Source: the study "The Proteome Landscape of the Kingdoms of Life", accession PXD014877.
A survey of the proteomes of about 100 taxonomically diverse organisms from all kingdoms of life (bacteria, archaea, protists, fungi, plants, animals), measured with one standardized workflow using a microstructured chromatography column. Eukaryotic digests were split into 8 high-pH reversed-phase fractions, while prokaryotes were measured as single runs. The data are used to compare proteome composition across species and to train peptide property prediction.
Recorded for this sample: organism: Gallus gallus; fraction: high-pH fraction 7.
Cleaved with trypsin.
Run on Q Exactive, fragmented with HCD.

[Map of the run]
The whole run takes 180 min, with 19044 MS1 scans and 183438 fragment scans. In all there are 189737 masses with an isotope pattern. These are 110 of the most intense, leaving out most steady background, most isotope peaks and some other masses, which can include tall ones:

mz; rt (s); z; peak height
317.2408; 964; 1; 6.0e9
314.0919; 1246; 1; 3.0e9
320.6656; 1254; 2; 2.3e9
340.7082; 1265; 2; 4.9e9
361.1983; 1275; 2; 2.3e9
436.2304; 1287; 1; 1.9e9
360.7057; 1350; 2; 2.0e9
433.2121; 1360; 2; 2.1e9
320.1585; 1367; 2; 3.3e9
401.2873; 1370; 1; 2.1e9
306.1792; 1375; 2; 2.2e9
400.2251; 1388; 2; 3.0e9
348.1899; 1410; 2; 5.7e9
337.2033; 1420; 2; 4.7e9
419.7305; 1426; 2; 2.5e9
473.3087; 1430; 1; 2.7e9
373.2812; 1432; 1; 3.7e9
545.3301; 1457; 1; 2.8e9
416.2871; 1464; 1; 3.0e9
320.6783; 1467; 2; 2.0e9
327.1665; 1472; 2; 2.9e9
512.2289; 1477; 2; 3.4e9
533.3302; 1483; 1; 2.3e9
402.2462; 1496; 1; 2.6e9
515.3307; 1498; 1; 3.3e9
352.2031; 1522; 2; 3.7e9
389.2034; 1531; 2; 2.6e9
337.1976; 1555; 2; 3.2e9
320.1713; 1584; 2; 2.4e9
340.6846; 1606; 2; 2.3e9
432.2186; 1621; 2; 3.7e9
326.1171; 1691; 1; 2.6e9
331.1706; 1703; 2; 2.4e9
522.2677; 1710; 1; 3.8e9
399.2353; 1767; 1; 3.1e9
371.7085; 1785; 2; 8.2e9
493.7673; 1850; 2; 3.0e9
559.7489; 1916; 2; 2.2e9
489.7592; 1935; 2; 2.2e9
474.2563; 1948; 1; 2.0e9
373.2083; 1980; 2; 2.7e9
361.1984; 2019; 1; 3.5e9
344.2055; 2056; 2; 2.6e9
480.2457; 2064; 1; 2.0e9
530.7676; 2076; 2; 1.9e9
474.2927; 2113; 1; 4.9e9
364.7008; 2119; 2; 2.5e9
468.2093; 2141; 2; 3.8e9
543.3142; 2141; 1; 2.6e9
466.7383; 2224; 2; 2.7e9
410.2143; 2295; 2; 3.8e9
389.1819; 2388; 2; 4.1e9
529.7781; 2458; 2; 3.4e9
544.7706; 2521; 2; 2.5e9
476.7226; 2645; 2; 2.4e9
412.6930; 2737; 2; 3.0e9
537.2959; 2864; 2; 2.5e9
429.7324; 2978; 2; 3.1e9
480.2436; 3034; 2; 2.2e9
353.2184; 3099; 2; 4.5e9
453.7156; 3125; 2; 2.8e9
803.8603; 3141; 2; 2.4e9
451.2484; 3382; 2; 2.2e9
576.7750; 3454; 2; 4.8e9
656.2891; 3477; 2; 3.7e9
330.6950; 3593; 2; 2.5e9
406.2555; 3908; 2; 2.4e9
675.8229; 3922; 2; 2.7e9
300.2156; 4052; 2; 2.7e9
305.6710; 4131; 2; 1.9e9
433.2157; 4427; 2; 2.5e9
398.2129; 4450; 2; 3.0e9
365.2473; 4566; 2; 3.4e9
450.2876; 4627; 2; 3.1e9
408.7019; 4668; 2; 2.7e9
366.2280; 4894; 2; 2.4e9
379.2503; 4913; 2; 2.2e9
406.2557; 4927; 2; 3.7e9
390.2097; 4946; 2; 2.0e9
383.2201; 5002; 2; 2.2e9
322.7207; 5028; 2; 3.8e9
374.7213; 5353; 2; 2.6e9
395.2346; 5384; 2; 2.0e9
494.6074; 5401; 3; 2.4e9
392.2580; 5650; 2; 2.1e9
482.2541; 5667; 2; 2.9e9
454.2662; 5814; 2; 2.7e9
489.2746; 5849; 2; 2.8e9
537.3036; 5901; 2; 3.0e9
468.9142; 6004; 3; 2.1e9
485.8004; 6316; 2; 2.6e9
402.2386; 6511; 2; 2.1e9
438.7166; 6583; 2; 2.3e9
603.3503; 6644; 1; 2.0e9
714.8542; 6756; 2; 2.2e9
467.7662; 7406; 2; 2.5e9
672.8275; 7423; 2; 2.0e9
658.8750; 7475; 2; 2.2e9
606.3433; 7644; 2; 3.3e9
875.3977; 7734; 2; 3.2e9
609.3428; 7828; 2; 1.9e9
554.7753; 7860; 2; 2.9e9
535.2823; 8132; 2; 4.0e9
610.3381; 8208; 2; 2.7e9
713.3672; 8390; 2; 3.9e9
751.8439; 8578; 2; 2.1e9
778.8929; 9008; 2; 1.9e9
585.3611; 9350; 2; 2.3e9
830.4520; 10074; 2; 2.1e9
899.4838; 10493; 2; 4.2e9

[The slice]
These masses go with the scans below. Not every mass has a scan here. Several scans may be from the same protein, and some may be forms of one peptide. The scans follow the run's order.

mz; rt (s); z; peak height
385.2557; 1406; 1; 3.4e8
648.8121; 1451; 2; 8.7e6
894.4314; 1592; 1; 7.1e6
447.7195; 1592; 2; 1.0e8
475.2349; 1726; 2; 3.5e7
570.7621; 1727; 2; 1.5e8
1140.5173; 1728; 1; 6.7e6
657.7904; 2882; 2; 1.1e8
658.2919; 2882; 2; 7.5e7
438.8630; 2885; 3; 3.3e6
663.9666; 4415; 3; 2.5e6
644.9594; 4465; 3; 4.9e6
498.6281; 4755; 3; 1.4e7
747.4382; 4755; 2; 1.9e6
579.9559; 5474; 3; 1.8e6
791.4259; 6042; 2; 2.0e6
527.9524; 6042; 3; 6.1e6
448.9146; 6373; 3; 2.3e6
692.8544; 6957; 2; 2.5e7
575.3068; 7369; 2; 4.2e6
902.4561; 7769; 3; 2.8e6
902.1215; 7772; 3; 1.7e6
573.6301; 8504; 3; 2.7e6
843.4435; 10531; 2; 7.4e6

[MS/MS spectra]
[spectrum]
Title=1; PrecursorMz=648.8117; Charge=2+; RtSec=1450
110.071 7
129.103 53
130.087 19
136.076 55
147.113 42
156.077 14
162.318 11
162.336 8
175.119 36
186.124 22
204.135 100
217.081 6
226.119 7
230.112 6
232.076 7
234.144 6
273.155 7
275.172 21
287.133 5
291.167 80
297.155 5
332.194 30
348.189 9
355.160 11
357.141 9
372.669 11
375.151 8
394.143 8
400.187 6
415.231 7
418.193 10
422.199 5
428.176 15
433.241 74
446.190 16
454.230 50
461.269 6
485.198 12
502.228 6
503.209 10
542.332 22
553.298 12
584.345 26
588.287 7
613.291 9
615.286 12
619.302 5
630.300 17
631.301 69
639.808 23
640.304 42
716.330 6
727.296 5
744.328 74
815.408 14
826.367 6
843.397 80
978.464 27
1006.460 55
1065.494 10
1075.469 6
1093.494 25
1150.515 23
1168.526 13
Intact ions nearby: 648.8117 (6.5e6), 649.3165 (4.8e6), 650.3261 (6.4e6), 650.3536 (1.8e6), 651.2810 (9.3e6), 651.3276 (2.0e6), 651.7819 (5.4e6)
Candidate: RENTNEVYSGK
Chance of being right: 99%
Peak labels: 147.113 (y1 +K); 204.135 (y2 +G); 291.167 (y3 +S); 454.230 (y4 +Y); 553.298 (y5 +V); 615.286 (b5); 744.328 (b6 +E); 372.669 (b6²⁺); 843.397 (b7 +V); 422.199 (b7²⁺); 1006.460 (b8 +Y); 1093.494 (b9 +S); 1150.515 (b10 +G); 129.103 (y1-H2O); 130.087 (y1-NH3); 186.124 (y2-H2O); 273.155 (y3-H2O); 727.296 (b6-NH3); 826.367 (b7-NH3); 716.330 (a6); 978.464 (a8); 1065.494 (a9); 639.808 (precursor-H2O²⁺); 640.304 (precursor-NH3²⁺); 136.076 (imm. Y)

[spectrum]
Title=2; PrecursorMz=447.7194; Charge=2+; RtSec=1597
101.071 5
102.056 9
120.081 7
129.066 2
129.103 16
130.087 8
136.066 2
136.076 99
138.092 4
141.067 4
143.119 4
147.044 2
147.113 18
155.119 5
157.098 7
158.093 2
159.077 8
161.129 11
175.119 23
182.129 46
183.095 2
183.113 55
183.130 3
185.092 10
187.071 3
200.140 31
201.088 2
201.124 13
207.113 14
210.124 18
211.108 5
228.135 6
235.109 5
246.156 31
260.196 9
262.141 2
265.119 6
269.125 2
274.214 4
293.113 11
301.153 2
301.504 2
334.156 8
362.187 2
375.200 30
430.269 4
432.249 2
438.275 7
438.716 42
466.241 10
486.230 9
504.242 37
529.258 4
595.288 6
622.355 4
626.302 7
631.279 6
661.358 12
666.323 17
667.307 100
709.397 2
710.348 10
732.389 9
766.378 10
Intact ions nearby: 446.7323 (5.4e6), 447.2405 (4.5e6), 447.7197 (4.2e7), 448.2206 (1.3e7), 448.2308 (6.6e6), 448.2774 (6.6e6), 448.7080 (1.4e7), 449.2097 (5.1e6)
Candidate: QVYEEAR
Chance of being right: 99%
Peak labels: 175.119 (y1 +R); 246.156 (y2 +A); 375.200 (y3 +E); 504.242 (y4 +E); 667.307 (y5 +Y); 334.156 (y5²⁺); 766.378 (y6 +V); 228.135 (b2 +QV); 158.093 (y1-NH3); 486.230 (y4-H2O); 210.124 (b2-H2O); 211.108 (b2-NH3); 631.279 (b5-H2O); 101.071 (a1); 200.140 (a2); 438.716 (precursor-H2O²⁺); 201.088 (internal EA); 265.119 (internal YE-CO); 293.113 (internal YE); 102.056 (imm. E); 136.076 (imm. Y)

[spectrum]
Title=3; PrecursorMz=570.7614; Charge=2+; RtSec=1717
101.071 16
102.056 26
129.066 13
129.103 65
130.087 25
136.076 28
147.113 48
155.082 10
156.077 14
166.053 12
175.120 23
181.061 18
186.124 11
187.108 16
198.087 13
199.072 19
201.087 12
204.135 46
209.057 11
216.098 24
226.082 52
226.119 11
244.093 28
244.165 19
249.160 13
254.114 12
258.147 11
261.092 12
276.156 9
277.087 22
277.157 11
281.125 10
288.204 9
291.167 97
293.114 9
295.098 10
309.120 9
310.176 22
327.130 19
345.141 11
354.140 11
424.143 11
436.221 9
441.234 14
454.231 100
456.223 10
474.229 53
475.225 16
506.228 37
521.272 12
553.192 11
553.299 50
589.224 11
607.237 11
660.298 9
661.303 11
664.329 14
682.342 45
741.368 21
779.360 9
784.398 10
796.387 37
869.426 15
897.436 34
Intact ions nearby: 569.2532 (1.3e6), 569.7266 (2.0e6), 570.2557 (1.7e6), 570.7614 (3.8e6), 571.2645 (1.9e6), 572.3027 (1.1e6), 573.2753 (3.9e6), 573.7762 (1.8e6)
Against scan 1, this peptide measures about 156.10 Da lighter. Shared peaks include scan 1's y1, y2, y3, y4 and y5.
Candidate: ENTNEVYSGK
Chance of being right: 99%
Peak labels: 147.113 (y1 +K); 204.135 (y2 +G); 291.167 (y3 +S); 454.231 (y4 +Y); 553.299 (y5 +V); 682.342 (y6 +E); 796.387 (y7 +N); 897.436 (y8 +T); 244.093 (b2 +EN); 345.141 (b3 +T); 129.103 (y1-H2O); 130.087 (y1-NH3); 186.124 (y2-H2O); 187.108 (y2-NH3); 436.221 (y4-H2O); 664.329 (y6-H2O); 779.360 (y7-NH3); 226.082 (b2-H2O); 327.130 (b3-H2O); 102.056 (a1); 216.098 (a2); 506.228 (internal NEVY); 136.076 (imm. Y)

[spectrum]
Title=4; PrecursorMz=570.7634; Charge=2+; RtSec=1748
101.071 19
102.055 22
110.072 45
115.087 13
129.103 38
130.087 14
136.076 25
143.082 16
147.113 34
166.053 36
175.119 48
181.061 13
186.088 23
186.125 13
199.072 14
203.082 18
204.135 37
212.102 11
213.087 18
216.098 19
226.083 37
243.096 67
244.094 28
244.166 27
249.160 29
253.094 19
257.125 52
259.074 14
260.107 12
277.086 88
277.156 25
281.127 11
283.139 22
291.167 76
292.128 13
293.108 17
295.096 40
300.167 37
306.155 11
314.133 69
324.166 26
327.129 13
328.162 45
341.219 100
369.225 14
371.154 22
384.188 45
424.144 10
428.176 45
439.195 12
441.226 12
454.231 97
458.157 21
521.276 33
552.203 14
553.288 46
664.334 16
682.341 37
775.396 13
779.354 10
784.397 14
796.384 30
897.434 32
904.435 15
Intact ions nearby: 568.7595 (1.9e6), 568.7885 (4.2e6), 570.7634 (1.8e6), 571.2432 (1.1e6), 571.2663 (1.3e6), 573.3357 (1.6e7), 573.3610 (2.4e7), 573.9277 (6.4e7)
The same precursor as scan 3. Recurring here: scan 3's b2, y1, y2, y3, y4, y6, y7 and y8.
Candidate: ENTNEVYSGK
Chance of being right: 99%
Peak labels: 147.113 (y1 +K); 204.135 (y2 +G); 291.167 (y3 +S); 454.231 (y4 +Y); 277.156 (y5²⁺ +V); 682.341 (y6 +E); 796.384 (y7 +N); 897.434 (y8 +T); 244.094 (b2 +EN); 129.103 (y1-H2O); 130.087 (y1-NH3); 186.125 (y2-H2O); 664.334 (y6-H2O); 779.354 (y7-NH3); 226.083 (b2-H2O); 327.129 (b3-H2O); 102.055 (a1); 216.098 (a2); 136.076 (imm. Y)

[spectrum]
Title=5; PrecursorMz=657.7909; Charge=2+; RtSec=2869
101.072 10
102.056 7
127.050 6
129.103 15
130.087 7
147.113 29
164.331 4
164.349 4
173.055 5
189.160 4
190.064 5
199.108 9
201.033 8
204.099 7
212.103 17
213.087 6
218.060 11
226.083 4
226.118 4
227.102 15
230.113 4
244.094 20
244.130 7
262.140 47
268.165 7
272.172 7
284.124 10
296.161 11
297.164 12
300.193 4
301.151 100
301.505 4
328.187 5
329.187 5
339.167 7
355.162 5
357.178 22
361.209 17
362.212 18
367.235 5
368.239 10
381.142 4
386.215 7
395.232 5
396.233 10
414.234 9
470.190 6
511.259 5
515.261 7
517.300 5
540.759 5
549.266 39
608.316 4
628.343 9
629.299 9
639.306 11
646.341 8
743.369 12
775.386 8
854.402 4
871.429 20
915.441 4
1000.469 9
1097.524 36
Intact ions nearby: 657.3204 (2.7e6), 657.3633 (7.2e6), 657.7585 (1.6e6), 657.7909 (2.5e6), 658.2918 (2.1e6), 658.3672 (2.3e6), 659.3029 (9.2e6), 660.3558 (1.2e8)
Candidate: GC(+57.02)PEQDIENPR
Chance of being right: 99%
Peak labels: 272.172 (y2 +PR); 386.215 (y3 +N); 515.261 (y4 +E); 628.343 (y5 +I); 743.369 (y6 +D); 871.429 (y7 +Q); 1000.469 (y8 +E); 1097.524 (y9 +P); 549.266 (y9²⁺); 218.060 (b2 +GC(+57.02)); 854.402 (y7-NH3); 190.064 (a2); 355.162 (internal PEQ); 357.178 (internal QDI); 470.190 (internal PEQD); 101.072 (imm. Q); 102.056 (imm. E)

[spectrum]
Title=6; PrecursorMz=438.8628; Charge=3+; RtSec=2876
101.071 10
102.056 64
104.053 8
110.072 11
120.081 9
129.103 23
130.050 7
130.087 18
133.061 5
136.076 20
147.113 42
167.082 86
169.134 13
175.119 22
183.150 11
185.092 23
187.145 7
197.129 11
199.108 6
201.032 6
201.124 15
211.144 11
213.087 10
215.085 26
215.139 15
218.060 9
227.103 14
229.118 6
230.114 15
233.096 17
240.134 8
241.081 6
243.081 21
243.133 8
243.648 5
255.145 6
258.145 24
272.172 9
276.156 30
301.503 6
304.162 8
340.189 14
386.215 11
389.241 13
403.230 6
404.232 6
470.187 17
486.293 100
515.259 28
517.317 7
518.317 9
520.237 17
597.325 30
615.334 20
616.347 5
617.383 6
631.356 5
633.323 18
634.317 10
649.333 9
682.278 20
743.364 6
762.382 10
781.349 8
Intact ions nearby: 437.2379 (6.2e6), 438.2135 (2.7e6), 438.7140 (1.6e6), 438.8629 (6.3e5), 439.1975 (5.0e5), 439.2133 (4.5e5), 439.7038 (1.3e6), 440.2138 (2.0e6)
Same neutral mass as scan 5, in a different charge state and at about the same time. The peaks in common include that scan's b2, y2, y3, y4 and y6.
Candidate: GC(+57.02)PEQDIENPR
Chance of being right: 90%
Peak labels: 175.119 (y1 +R); 272.172 (y2 +P); 386.215 (y3 +N); 515.259 (y4 +E); 743.364 (y6 +DI); 218.060 (b2 +GC(+57.02)); 255.145 (y2-NH3); 101.071 (imm. Q); 102.056 (imm. E)

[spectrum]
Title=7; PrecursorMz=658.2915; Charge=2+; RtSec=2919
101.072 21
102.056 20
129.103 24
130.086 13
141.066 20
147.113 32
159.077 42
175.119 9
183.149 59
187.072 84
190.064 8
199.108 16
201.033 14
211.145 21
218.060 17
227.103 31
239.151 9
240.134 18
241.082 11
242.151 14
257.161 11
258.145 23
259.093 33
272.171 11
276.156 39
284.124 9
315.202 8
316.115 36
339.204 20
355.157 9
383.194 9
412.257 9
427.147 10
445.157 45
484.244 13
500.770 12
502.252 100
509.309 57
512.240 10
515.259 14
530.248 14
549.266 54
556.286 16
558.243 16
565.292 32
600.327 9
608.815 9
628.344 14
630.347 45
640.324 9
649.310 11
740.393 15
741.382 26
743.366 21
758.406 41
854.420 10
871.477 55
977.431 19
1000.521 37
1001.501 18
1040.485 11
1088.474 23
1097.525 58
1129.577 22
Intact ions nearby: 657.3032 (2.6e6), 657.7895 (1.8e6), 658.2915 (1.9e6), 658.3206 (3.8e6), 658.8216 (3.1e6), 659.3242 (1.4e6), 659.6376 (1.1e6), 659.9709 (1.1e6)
Candidate: GC(+57.02)PEQDIENPR selected as M+1
Chance of being right: 90%
Peak labels: 175.119 (y1 +R); 272.171 (y2 +P); 515.259 (y4 +EN); 628.344 (y5 +I); 743.366 (y6 +D); 1097.525 (y9 +PEQ); 549.266 (y9²⁺); 218.060 (b2 +GC(+57.02)); 190.064 (a2); 101.072 (imm. Q); 102.056 (imm. E)

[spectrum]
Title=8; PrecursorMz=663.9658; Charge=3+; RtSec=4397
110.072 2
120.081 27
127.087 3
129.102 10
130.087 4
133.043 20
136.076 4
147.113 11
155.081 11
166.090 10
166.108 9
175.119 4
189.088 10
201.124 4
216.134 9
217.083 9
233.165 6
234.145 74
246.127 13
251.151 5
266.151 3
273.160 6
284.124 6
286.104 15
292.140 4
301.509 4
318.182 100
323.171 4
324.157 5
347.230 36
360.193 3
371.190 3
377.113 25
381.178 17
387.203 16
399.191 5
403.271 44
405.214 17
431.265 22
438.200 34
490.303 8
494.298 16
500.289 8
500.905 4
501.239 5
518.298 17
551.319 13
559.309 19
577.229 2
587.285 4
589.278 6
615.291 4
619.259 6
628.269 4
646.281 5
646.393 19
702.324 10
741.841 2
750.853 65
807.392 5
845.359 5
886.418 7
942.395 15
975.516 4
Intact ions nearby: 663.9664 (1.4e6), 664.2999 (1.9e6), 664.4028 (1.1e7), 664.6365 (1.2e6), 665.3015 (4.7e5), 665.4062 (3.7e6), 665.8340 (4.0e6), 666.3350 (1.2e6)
Candidate: SEC(+57.02)LPPEPH(+57.02)PDDPESVK
Chance of being right: 70%
Peak labels: 147.113 (y1 +K); 559.309 (y5); 886.418 (y8 +PDD); 589.278 (y10²⁺ +PH(+57.02)); 702.324 (y12²⁺ +PE); 750.853 (y13²⁺ +P); 807.392 (y14²⁺ +L); 217.083 (b2 +SE); 377.113 (b3 +C(+57.02)); 129.102 (y1-H2O); 130.087 (y1-NH3); 741.841 (y13-H2O²⁺); 189.088 (a2); 324.157 (internal PPE); 615.291 (internal PPEPH(+57.02)); 110.072 (imm. H); 133.043 (imm. C(cam))

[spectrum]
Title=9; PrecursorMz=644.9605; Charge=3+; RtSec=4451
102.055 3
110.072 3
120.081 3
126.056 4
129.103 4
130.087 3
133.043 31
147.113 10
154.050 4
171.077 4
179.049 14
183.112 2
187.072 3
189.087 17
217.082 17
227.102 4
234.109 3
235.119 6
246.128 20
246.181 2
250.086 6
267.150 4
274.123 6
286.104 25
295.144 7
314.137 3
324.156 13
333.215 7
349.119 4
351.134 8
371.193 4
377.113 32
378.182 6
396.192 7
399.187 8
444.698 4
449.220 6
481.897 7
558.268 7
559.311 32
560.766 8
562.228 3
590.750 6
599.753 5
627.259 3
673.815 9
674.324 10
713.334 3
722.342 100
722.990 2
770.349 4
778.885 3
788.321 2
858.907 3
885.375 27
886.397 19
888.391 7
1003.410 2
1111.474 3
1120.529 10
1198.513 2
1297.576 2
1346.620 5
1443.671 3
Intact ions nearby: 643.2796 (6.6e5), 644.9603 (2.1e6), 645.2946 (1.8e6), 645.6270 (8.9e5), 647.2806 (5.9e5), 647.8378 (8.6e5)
Candidate: SEC(+57.02)LPPEPHPDDPESVK
Chance of being right: 99%
Peak labels: 147.113 (y1 +K); 246.181 (y2 +V); 333.215 (y3 +S); 559.311 (y5 +PE); 1120.529 (y10); 560.766 (y10²⁺); 1346.620 (y12 +PE); 673.815 (y12²⁺); 1443.671 (y13 +P); 722.342 (y13²⁺); 778.885 (y14²⁺ +L); 858.907 (y15²⁺ +C(+57.02)); 217.082 (b2 +SE); 377.113 (b3 +C(+57.02)); 129.103 (y1-H2O); 130.087 (y1-NH3); 713.334 (y13-H2O²⁺); 189.087 (a2); 349.119 (a3); 227.102 (internal PE); 235.119 (internal PH); 246.128 (internal C(+57.02)L-CO); 274.123 (internal C(+57.02)L); 314.137 (internal PES); 324.156 (internal PPE); 558.268 (internal PPEPH); 562.228 (internal PHPDD); 102.055 (imm. E); 110.072 (imm. H); 133.043 (imm. C(cam))

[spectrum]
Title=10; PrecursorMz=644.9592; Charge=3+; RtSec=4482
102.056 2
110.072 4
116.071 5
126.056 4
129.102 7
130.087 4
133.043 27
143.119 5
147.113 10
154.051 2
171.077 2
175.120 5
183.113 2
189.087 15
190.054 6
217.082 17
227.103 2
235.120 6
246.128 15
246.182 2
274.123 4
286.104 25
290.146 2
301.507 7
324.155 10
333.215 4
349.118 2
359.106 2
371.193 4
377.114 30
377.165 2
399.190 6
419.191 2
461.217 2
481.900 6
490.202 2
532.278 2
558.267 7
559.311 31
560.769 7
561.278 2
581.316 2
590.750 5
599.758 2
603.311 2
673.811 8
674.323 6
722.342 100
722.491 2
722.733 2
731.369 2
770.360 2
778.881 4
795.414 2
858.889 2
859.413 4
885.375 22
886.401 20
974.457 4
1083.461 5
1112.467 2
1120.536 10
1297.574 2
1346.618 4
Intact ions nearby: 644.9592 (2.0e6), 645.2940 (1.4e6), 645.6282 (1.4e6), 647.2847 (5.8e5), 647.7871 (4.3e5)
The same precursor as scan 9. Shared peaks include that scan's y5, y10, y10²⁺, y12, y12²⁺, y13²⁺, y14²⁺ and y15²⁺.
Candidate: SEC(+57.02)LPPEPHPDDPESVK
Chance of being right: 99%
Peak labels: 147.113 (y1 +K); 246.182 (y2 +V); 333.215 (y3 +S); 559.311 (y5 +PE); 674.323 (y6 +D); 886.401 (y8 +PD); 1120.536 (y10 +PH); 560.769 (y10²⁺); 1346.618 (y12 +PE); 673.811 (y12²⁺); 722.342 (y13²⁺ +P); 778.881 (y14²⁺ +L); 858.889 (y15²⁺ +C(+57.02)); 217.082 (b2 +SE); 377.114 (b3 +C(+57.02)); 490.202 (b4 +L); 129.102 (y1-H2O); 130.087 (y1-NH3); 770.360 (y14-NH3²⁺); 359.106 (b3-H2O); 189.087 (a2); 349.118 (a3); 227.103 (internal PE); 235.120 (internal PH); 246.128 (internal C(+57.02)L-CO); 274.123 (internal C(+57.02)L); 324.155 (internal PPE); 461.217 (internal PEPH); 558.267 (internal PPEPH); 102.056 (imm. E); 110.072 (imm. H); 133.043 (imm. C(cam))

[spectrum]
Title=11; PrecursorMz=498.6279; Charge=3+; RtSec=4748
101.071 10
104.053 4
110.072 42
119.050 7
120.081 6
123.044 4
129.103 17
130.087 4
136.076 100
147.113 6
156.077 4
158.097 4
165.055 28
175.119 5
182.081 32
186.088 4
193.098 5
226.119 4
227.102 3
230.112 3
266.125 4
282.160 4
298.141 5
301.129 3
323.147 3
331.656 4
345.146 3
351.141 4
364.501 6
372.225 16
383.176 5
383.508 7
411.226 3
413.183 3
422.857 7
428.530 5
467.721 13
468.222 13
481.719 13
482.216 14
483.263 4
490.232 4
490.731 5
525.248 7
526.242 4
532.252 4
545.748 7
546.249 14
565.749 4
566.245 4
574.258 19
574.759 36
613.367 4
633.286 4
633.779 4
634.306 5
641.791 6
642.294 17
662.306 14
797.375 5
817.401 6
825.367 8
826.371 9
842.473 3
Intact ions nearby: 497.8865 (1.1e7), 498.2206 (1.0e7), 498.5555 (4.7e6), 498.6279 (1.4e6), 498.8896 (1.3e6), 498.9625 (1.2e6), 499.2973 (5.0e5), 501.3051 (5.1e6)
Candidate: LKPEAITQIQPQK
Chance of being right: 90%
Peak labels: 147.113 (y1 +K); 372.225 (y3 +PQ); 613.367 (y5 +IQ); 842.473 (y7 +TQ); 129.103 (y1-H2O); 130.087 (y1-NH3); 483.263 (y4-NH3); 101.071 (imm. Q)

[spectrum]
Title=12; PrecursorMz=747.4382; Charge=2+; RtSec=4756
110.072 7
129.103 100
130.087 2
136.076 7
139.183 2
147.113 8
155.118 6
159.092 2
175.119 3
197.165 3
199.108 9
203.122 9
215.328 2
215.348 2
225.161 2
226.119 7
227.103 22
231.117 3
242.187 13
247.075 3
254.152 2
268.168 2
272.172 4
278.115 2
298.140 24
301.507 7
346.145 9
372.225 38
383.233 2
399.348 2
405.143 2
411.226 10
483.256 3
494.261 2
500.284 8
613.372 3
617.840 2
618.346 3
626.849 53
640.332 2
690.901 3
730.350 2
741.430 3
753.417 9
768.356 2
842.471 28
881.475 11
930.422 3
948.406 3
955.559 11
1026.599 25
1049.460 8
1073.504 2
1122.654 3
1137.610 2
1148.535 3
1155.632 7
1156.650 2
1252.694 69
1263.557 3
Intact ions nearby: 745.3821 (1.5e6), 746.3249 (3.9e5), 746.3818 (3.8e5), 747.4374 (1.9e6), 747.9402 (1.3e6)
Same neutral mass as scan 11, at another charge and at about the same time. The peaks in common include scan 11's y1, y3, y5 and y7.
Candidate: LKPEAITQIQPQK
Chance of being right: 99%
Peak labels: 147.113 (y1 +K); 372.225 (y3 +PQ); 500.284 (y4 +Q); 613.372 (y5 +I); 741.430 (y6 +Q); 842.471 (y7 +T); 955.559 (y8 +I); 1026.599 (y9 +A); 1155.632 (y10 +E); 1252.694 (y11 +P); 626.849 (y11²⁺); 690.901 (y12²⁺ +K); 242.187 (b2 +LK); 1122.654 (b10); 129.103 (y1-H2O); 130.087 (y1-NH3); 483.256 (y4-NH3); 617.840 (y11-H2O²⁺); 225.161 (b2-NH3); 199.108 (internal PE-CO); 226.119 (internal QP); 227.103 (internal PE); 298.140 (internal PEA); 411.226 (internal PEAI); 640.332 (internal PEAITQ); 618.346 (y11-H2O²⁺ iso1)
Probable second peptide in the scan: VMDVTGDEEEEIK/2 at m/z 747.34, with 231.117 (b2); 346.145 (b3); 1049.460 (y9); 1148.535 (y10); 1263.557 (y11)

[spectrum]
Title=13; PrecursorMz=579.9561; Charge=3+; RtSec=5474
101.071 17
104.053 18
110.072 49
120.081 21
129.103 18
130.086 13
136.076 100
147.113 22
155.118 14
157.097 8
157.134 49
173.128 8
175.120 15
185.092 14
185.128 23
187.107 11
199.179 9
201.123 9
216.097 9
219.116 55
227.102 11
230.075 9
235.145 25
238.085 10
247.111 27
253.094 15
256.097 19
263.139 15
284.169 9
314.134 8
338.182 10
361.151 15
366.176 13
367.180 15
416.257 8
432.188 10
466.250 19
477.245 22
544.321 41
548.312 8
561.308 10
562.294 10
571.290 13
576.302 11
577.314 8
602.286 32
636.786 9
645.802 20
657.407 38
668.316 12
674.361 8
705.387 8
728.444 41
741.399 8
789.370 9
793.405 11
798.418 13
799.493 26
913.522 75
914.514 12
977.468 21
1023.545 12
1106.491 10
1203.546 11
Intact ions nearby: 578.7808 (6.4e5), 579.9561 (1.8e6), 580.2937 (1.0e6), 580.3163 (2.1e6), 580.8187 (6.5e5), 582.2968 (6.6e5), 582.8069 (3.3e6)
Candidate: ALYVSPESTDTAAFHK selected as M+1
Chance of being right: 99%
Peak labels: 147.113 (y1 +K); 284.169 (y2 +H); 674.361 (y6); 977.468 (y9 +STD); 602.286 (y11²⁺ +PE); 645.802 (y12²⁺ +S); 185.128 (b2 +AL); 129.103 (y1-H2O); 130.086 (y1-NH3); 157.134 (a2); 314.134 (internal SPE); 110.072 (imm. H); 120.081 (imm. F); 136.076 (imm. Y)

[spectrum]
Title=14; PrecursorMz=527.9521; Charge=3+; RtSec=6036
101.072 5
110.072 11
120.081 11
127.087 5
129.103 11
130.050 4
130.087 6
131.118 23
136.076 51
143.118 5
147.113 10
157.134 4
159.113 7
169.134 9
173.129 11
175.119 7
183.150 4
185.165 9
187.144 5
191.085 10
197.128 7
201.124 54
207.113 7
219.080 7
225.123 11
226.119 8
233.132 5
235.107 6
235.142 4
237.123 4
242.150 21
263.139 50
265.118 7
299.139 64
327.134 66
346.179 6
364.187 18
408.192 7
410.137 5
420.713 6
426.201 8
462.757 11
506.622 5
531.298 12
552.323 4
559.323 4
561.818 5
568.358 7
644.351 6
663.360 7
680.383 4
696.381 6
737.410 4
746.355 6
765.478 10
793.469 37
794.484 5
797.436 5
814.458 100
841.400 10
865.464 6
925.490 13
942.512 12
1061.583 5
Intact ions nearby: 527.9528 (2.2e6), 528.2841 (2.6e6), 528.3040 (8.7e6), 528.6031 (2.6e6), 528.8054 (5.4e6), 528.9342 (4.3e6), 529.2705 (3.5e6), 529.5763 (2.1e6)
Candidate: M(+15.99)AAGIALELHNAVQK
Chance of being right: 90%
Peak labels: 147.113 (y1 +K); 559.323 (y5); 696.381 (y6 +H); 561.818 (y10²⁺); 219.080 (b2 +M(+15.99)A); 644.351 (b7); 129.103 (y1-H2O); 130.087 (y1-NH3); 226.119 (b3-CH4SO); 191.085 (a2); 506.622 (precursor-CH4SO³⁺); 101.072 (imm. Q); 110.072 (imm. H)

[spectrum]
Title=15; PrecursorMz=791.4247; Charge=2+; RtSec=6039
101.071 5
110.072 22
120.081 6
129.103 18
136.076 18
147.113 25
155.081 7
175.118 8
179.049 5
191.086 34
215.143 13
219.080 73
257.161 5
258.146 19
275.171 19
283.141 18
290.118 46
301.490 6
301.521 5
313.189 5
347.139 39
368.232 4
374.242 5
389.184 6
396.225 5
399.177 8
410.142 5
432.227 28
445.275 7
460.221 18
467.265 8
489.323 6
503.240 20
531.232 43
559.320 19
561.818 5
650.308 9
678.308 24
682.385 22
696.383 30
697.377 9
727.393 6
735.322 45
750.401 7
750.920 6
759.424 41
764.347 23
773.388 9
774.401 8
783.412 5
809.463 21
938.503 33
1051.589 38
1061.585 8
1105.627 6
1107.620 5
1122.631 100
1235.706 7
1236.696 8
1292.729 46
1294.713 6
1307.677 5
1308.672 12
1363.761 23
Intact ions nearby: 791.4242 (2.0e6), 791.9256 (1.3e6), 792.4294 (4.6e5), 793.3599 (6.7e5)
The same neutral mass as scan 14, in a different charge state and at about the same time. Shared peaks include scan 14's b2, y1, y5, y6 and y10²⁺.
Candidate: M(+15.99)AAGIALELHNAVQK
Chance of being right: 99%
Peak labels: 147.113 (y1 +K); 275.171 (y2 +Q); 374.242 (y3 +V); 445.275 (y4 +A); 559.320 (y5 +N); 696.383 (y6 +H); 809.463 (y7 +L); 938.503 (y8 +E); 1051.589 (y9 +L); 1122.631 (y10 +A); 561.818 (y10²⁺); 1235.706 (y11 +I); 1292.729 (y12 +G); 1363.761 (y13 +A); 682.385 (y13²⁺); 219.080 (b2 +M(+15.99)A); 290.118 (b3 +A); 347.139 (b4 +G); 460.221 (b5 +I); 773.388 (b8 +ALE); 1307.677 (b13); 129.103 (y1-H2O); 257.161 (y2-H2O); 258.146 (y2-NH3); 155.081 (b2-CH4SO); 283.141 (b4-CH4SO); 396.225 (b5-CH4SO); 467.265 (b6-CH4SO); 191.086 (a2); 432.227 (a5); 759.424 (precursor-CH4SO²⁺); 313.189 (internal AAGI); 101.071 (imm. Q); 110.072 (imm. H)

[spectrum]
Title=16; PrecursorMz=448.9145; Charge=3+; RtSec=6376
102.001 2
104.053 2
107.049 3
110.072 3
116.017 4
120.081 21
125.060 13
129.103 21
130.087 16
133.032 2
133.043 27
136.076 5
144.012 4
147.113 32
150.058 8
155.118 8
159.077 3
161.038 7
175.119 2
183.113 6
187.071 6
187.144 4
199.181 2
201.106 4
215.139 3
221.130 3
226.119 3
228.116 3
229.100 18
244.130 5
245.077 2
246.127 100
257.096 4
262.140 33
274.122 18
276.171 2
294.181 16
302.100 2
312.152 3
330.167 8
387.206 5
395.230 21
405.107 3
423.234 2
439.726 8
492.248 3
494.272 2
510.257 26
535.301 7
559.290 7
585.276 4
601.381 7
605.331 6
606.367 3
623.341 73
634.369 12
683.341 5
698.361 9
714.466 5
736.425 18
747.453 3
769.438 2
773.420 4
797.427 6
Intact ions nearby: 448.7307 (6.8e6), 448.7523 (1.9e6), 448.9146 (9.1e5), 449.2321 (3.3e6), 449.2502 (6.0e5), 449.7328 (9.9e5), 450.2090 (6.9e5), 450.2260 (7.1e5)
Candidate: IC(+57.02)DELIAK(+57.02)LGR
Chance of being right: 35%
Peak labels: 175.119 (y1 +R); 601.381 (y5); 714.466 (y6 +I); 274.122 (b2 +IC(+57.02)); 492.248 (b8-NH3²⁺); 246.127 (a2); 133.043 (imm. C(cam))

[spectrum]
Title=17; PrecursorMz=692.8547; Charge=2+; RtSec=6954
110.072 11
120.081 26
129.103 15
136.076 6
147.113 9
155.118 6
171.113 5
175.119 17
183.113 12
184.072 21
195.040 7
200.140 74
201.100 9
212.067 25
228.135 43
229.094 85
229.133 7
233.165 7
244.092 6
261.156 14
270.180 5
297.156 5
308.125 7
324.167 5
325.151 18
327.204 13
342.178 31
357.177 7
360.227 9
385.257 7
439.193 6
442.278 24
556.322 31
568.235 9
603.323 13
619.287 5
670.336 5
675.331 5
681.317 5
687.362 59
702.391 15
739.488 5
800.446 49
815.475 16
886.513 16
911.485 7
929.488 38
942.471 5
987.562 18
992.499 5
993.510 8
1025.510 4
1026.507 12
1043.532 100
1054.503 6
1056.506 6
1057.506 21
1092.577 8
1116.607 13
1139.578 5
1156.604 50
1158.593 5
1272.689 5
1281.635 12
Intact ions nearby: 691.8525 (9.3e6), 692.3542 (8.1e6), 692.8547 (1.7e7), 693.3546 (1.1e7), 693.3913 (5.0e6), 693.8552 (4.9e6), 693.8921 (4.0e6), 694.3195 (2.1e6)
Candidate: NNLNELMNGPIR
Chance of being right: 99%
Peak labels: 175.119 (y1 +R); 385.257 (y3 +PI); 442.278 (y4 +G); 556.322 (y5 +N); 687.362 (y6 +M); 800.446 (y7 +L); 929.488 (y8 +E); 1043.532 (y9 +N); 229.094 (b2 +NN); 342.178 (b3 +L); 670.336 (y6-NH3); 911.485 (y8-H2O); 1026.507 (y9-NH3); 212.067 (b2-NH3); 324.167 (b3-H2O); 325.151 (b3-NH3); 439.193 (b4-NH3); 568.235 (b5-NH3); 681.317 (b6-NH3); 201.100 (a2); 200.140 (internal NL-CO); 228.135 (internal NL); 244.092 (internal NE); 357.177 (internal LNE)
Probable second peptide in the scan: IGVETALVNSNLR/2 at m/z 693.39, with 171.113 (b2); 270.180 (b3); 603.323 (y5); 702.391 (y6); 815.475 (y7); 886.513 (y8); 987.562 (y9); 1116.607 (y10); 1272.689 (y12)

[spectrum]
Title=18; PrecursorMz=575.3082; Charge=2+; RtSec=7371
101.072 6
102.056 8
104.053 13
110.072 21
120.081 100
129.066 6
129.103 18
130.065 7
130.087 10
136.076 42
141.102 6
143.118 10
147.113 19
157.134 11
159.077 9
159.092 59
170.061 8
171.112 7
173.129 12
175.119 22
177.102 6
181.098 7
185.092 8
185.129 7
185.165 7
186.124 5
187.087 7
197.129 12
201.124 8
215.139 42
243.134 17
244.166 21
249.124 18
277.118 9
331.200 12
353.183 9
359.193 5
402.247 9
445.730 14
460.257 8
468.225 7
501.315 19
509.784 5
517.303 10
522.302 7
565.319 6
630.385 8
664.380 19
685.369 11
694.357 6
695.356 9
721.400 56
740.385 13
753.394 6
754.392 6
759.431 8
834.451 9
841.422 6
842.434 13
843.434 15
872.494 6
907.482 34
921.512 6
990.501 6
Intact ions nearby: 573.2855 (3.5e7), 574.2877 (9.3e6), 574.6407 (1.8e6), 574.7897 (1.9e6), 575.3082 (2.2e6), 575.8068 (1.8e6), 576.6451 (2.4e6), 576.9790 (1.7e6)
Candidate: ELWGYVQVR
Chance of being right: 90%
Peak labels: 175.119 (y1 +R); 402.247 (y3 +QV); 501.315 (y4 +V); 664.380 (y5 +Y); 721.400 (y6 +G); 907.482 (y7 +W); 243.134 (b2 +EL); 445.730 (y7-NH3²⁺); 468.225 (b4-H2O); 102.056 (a1); 215.139 (a2); 101.072 (imm. Q); 136.076 (imm. Y); 159.092 (imm. W)

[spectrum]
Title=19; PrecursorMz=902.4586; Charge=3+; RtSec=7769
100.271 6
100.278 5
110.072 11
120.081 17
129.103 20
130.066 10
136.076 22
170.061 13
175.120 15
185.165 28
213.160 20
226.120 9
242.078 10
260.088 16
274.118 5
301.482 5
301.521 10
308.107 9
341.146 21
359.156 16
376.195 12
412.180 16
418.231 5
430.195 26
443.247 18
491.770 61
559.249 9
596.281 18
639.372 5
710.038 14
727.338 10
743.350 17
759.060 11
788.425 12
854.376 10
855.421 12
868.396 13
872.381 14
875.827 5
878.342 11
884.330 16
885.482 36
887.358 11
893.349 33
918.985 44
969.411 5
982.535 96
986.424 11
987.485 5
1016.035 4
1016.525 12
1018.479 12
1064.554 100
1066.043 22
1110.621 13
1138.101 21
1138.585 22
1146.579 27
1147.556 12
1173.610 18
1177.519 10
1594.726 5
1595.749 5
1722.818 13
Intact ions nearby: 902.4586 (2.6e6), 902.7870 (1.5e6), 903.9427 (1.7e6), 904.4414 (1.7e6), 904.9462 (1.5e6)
Candidate: DGSVAFPGHPGLC(+57.02)LADKPPPAITSGSR selected as M+1
Chance of being right: 90%
Peak labels: 175.120 (y1 +R); 788.425 (y8); 885.482 (y9 +P); 443.247 (y9²⁺); 982.535 (y10 +P); 491.770 (y10²⁺); 1110.621 (y11 +K); 918.985 (y18²⁺); 1016.035 (y20²⁺ +GH); 1064.554 (y21²⁺ +P); 1138.101 (y22²⁺ +F); 1173.610 (y23²⁺ +A); 260.088 (b3 +DGS); 359.156 (b4 +V); 430.195 (b5 +A); 868.396 (b9); 1594.726 (b16); 1722.818 (b17 +K); 242.078 (b3-H2O); 341.146 (b4-H2O); 412.180 (b5-H2O); 559.249 (b6-H2O); 110.072 (imm. H); 120.081 (imm. F)

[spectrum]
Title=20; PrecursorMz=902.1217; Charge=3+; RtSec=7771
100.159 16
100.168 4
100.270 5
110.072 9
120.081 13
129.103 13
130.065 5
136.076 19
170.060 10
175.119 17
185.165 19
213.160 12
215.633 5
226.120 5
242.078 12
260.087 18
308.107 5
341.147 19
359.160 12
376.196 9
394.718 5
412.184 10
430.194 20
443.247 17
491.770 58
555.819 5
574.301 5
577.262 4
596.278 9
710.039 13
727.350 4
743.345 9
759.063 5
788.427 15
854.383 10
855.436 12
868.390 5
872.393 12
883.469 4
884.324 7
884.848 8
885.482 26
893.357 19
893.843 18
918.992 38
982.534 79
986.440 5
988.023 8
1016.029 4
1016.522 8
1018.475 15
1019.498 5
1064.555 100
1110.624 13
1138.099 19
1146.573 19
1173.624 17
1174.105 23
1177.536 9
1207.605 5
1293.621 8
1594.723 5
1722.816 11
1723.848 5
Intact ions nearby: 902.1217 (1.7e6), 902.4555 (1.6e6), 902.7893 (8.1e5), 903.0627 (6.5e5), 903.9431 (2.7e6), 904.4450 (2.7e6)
Candidate: DGSVAFPGHPGLC(+57.02)LADKPPPAITSGSR
Chance of being right: 90%
Peak labels: 175.119 (y1 +R); 788.427 (y8); 394.718 (y8²⁺); 885.482 (y9 +P); 443.247 (y9²⁺); 982.534 (y10 +P); 491.770 (y10²⁺); 1110.624 (y11 +K); 555.819 (y11²⁺); 918.992 (y18²⁺); 1016.029 (y20²⁺ +GH); 1064.555 (y21²⁺ +P); 1138.099 (y22²⁺ +F); 1173.624 (y23²⁺ +A); 260.087 (b3 +DGS); 359.160 (b4 +V); 430.194 (b5 +A); 577.262 (b6 +F); 868.390 (b9 +PGH); 1594.723 (b16); 1722.816 (b17 +K); 242.078 (b3-H2O); 341.147 (b4-H2O); 412.184 (b5-H2O); 110.072 (imm. H); 120.081 (imm. F); 1016.522 (y20²⁺ iso1)

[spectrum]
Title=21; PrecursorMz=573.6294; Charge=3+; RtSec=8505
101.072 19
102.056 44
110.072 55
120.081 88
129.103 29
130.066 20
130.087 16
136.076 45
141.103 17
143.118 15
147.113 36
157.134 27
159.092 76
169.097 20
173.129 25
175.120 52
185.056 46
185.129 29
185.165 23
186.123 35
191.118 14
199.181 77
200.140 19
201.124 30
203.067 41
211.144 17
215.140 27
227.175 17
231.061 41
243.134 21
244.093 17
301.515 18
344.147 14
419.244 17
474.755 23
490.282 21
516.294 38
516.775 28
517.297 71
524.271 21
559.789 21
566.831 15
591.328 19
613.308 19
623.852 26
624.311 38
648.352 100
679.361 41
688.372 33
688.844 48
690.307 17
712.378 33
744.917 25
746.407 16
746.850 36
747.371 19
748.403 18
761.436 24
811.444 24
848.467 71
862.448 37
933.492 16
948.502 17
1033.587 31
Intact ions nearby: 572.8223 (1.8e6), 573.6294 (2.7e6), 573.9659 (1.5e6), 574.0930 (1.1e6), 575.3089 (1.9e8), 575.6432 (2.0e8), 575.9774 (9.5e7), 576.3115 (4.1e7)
Candidate: DDLENVK(+57.02)SLGTALMR
Chance of being right: 90%
Peak labels: 175.120 (y1 +R); 419.244 (y3 +LM); 490.282 (y4 +A); 591.328 (y5 +T); 648.352 (y6 +G); 761.436 (y7 +L); 848.467 (y8 +S); 1033.587 (y9 +K(+57.02)); 517.297 (y9²⁺); 566.831 (y10²⁺ +V); 623.852 (y11²⁺ +N); 688.372 (y12²⁺ +E); 744.917 (y13²⁺ +L); 231.061 (b2 +DD); 344.147 (b3 +L); 203.067 (a2); 102.056 (imm. E)

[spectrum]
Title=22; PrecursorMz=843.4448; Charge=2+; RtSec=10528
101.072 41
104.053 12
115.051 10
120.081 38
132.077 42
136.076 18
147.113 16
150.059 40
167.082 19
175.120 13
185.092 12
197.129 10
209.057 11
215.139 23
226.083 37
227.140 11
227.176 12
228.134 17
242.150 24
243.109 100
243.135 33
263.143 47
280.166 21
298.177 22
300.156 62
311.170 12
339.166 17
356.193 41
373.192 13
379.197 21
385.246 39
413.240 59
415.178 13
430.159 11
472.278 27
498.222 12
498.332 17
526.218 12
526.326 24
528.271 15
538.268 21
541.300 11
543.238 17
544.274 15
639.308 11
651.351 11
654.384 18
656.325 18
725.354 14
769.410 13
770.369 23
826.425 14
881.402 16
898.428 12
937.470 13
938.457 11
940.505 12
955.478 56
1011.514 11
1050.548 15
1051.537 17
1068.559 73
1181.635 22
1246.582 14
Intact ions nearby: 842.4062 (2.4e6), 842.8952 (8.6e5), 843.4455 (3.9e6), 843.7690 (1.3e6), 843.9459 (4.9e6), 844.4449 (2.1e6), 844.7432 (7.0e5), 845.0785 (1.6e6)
Candidate: LEGLIQADDLINQLM
Chance of being right: 99%
Peak labels: 150.059 (y1 +M); 263.143 (y2 +L); 243.135 (b2 +LE); 300.156 (b3 +G); 413.240 (b4 +L); 526.326 (b5 +I); 654.384 (b6 +Q); 955.478 (b9 +ADD); 1068.559 (b10 +L); 1181.635 (b11 +I); 373.192 (y3-H2O); 937.470 (b9-H2O); 938.457 (b9-NH3); 1050.548 (b10-H2O); 1051.537 (b10-NH3); 215.139 (a2); 385.246 (a4); 498.332 (a5); 356.193 (internal INQ); 430.159 (internal QADD); 101.072 (imm. Q); 104.053 (imm. M)

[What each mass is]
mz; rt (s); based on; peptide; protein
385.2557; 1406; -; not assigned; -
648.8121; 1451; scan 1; RENTNEVYSGK; ITGB1
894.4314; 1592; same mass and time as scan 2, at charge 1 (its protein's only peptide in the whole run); QVYEEAR; Transcription factor A, mitochondrial (Q8UUJ6) (rests on one peptide)
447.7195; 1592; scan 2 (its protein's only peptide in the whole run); QVYEEAR; Transcription factor A, mitochondrial (Q8UUJ6) (rests on one peptide)
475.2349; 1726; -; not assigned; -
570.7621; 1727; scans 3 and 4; ENTNEVYSGK; ITGB1
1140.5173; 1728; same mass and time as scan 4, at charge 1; ENTNEVYSGK; ITGB1
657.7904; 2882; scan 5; GC(+57.02)PEQDIENPR; ITGB1
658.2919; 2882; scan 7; GC(+57.02)PEQDIENPR selected as M+1; ITGB1
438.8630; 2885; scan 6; GC(+57.02)PEQDIENPR; ITGB1
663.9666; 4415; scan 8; SEC(+57.02)LPPEPH(+57.02)PDDPESVK (uncertain); FAF2, if the peptide is right
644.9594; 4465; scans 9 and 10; SEC(+57.02)LPPEPHPDDPESVK; FAF2
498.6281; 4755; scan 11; LKPEAITQIQPQK; ITGB1
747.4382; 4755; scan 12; LKPEAITQIQPQK; ITGB1
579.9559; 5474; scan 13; ALYVSPESTDTAAFHK selected as M+1; SCPEP1
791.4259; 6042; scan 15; M(+15.99)AAGIALELHNAVQK; SCPEP1
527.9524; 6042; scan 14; M(+15.99)AAGIALELHNAVQK; SCPEP1
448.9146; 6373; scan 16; IC(+57.02)DELIAK(+57.02)LGR (only a guess); TACC1, if the peptide is right
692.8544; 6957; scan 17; NNLNELMNGPIR; SCPEP1
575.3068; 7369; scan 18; ELWGYVQVR; SCPEP1
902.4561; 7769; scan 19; DGSVAFPGHPGLC(+57.02)LADKPPPAITSGSR selected as M+1; TACC1
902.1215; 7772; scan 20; DGSVAFPGHPGLC(+57.02)LADKPPPAITSGSR; TACC1
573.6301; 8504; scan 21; DDLENVK(+57.02)SLGTALMR; ITGB1
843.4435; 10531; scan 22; LEGLIQADDLINQLM; FAF2

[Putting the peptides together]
- Scans 1, 3, 4, 5, 6, 7, 11, 12 and 21: 5 peptides of Integrin beta-1 (ITGB1, P07228). These scans cover residues 78-88, 110-122, 161-175 and 546-556 of its 803 residues.
- Scans 9, 10 and 22: 2 peptides of Fas associated factor family member 2 (FAF2, A0A8V0YCZ4). These scans cover residues 223-237 and 321-337 of its 413 residues. Scan 8 may belong here too.
- Scans 13, 14, 15, 17 and 18: 4 peptides of Carboxypeptidase (SCPEP1, A0A8V1AJ84). These scans cover residues 60-68, 194-208, 326-337 and 420-435 of its 472 residues.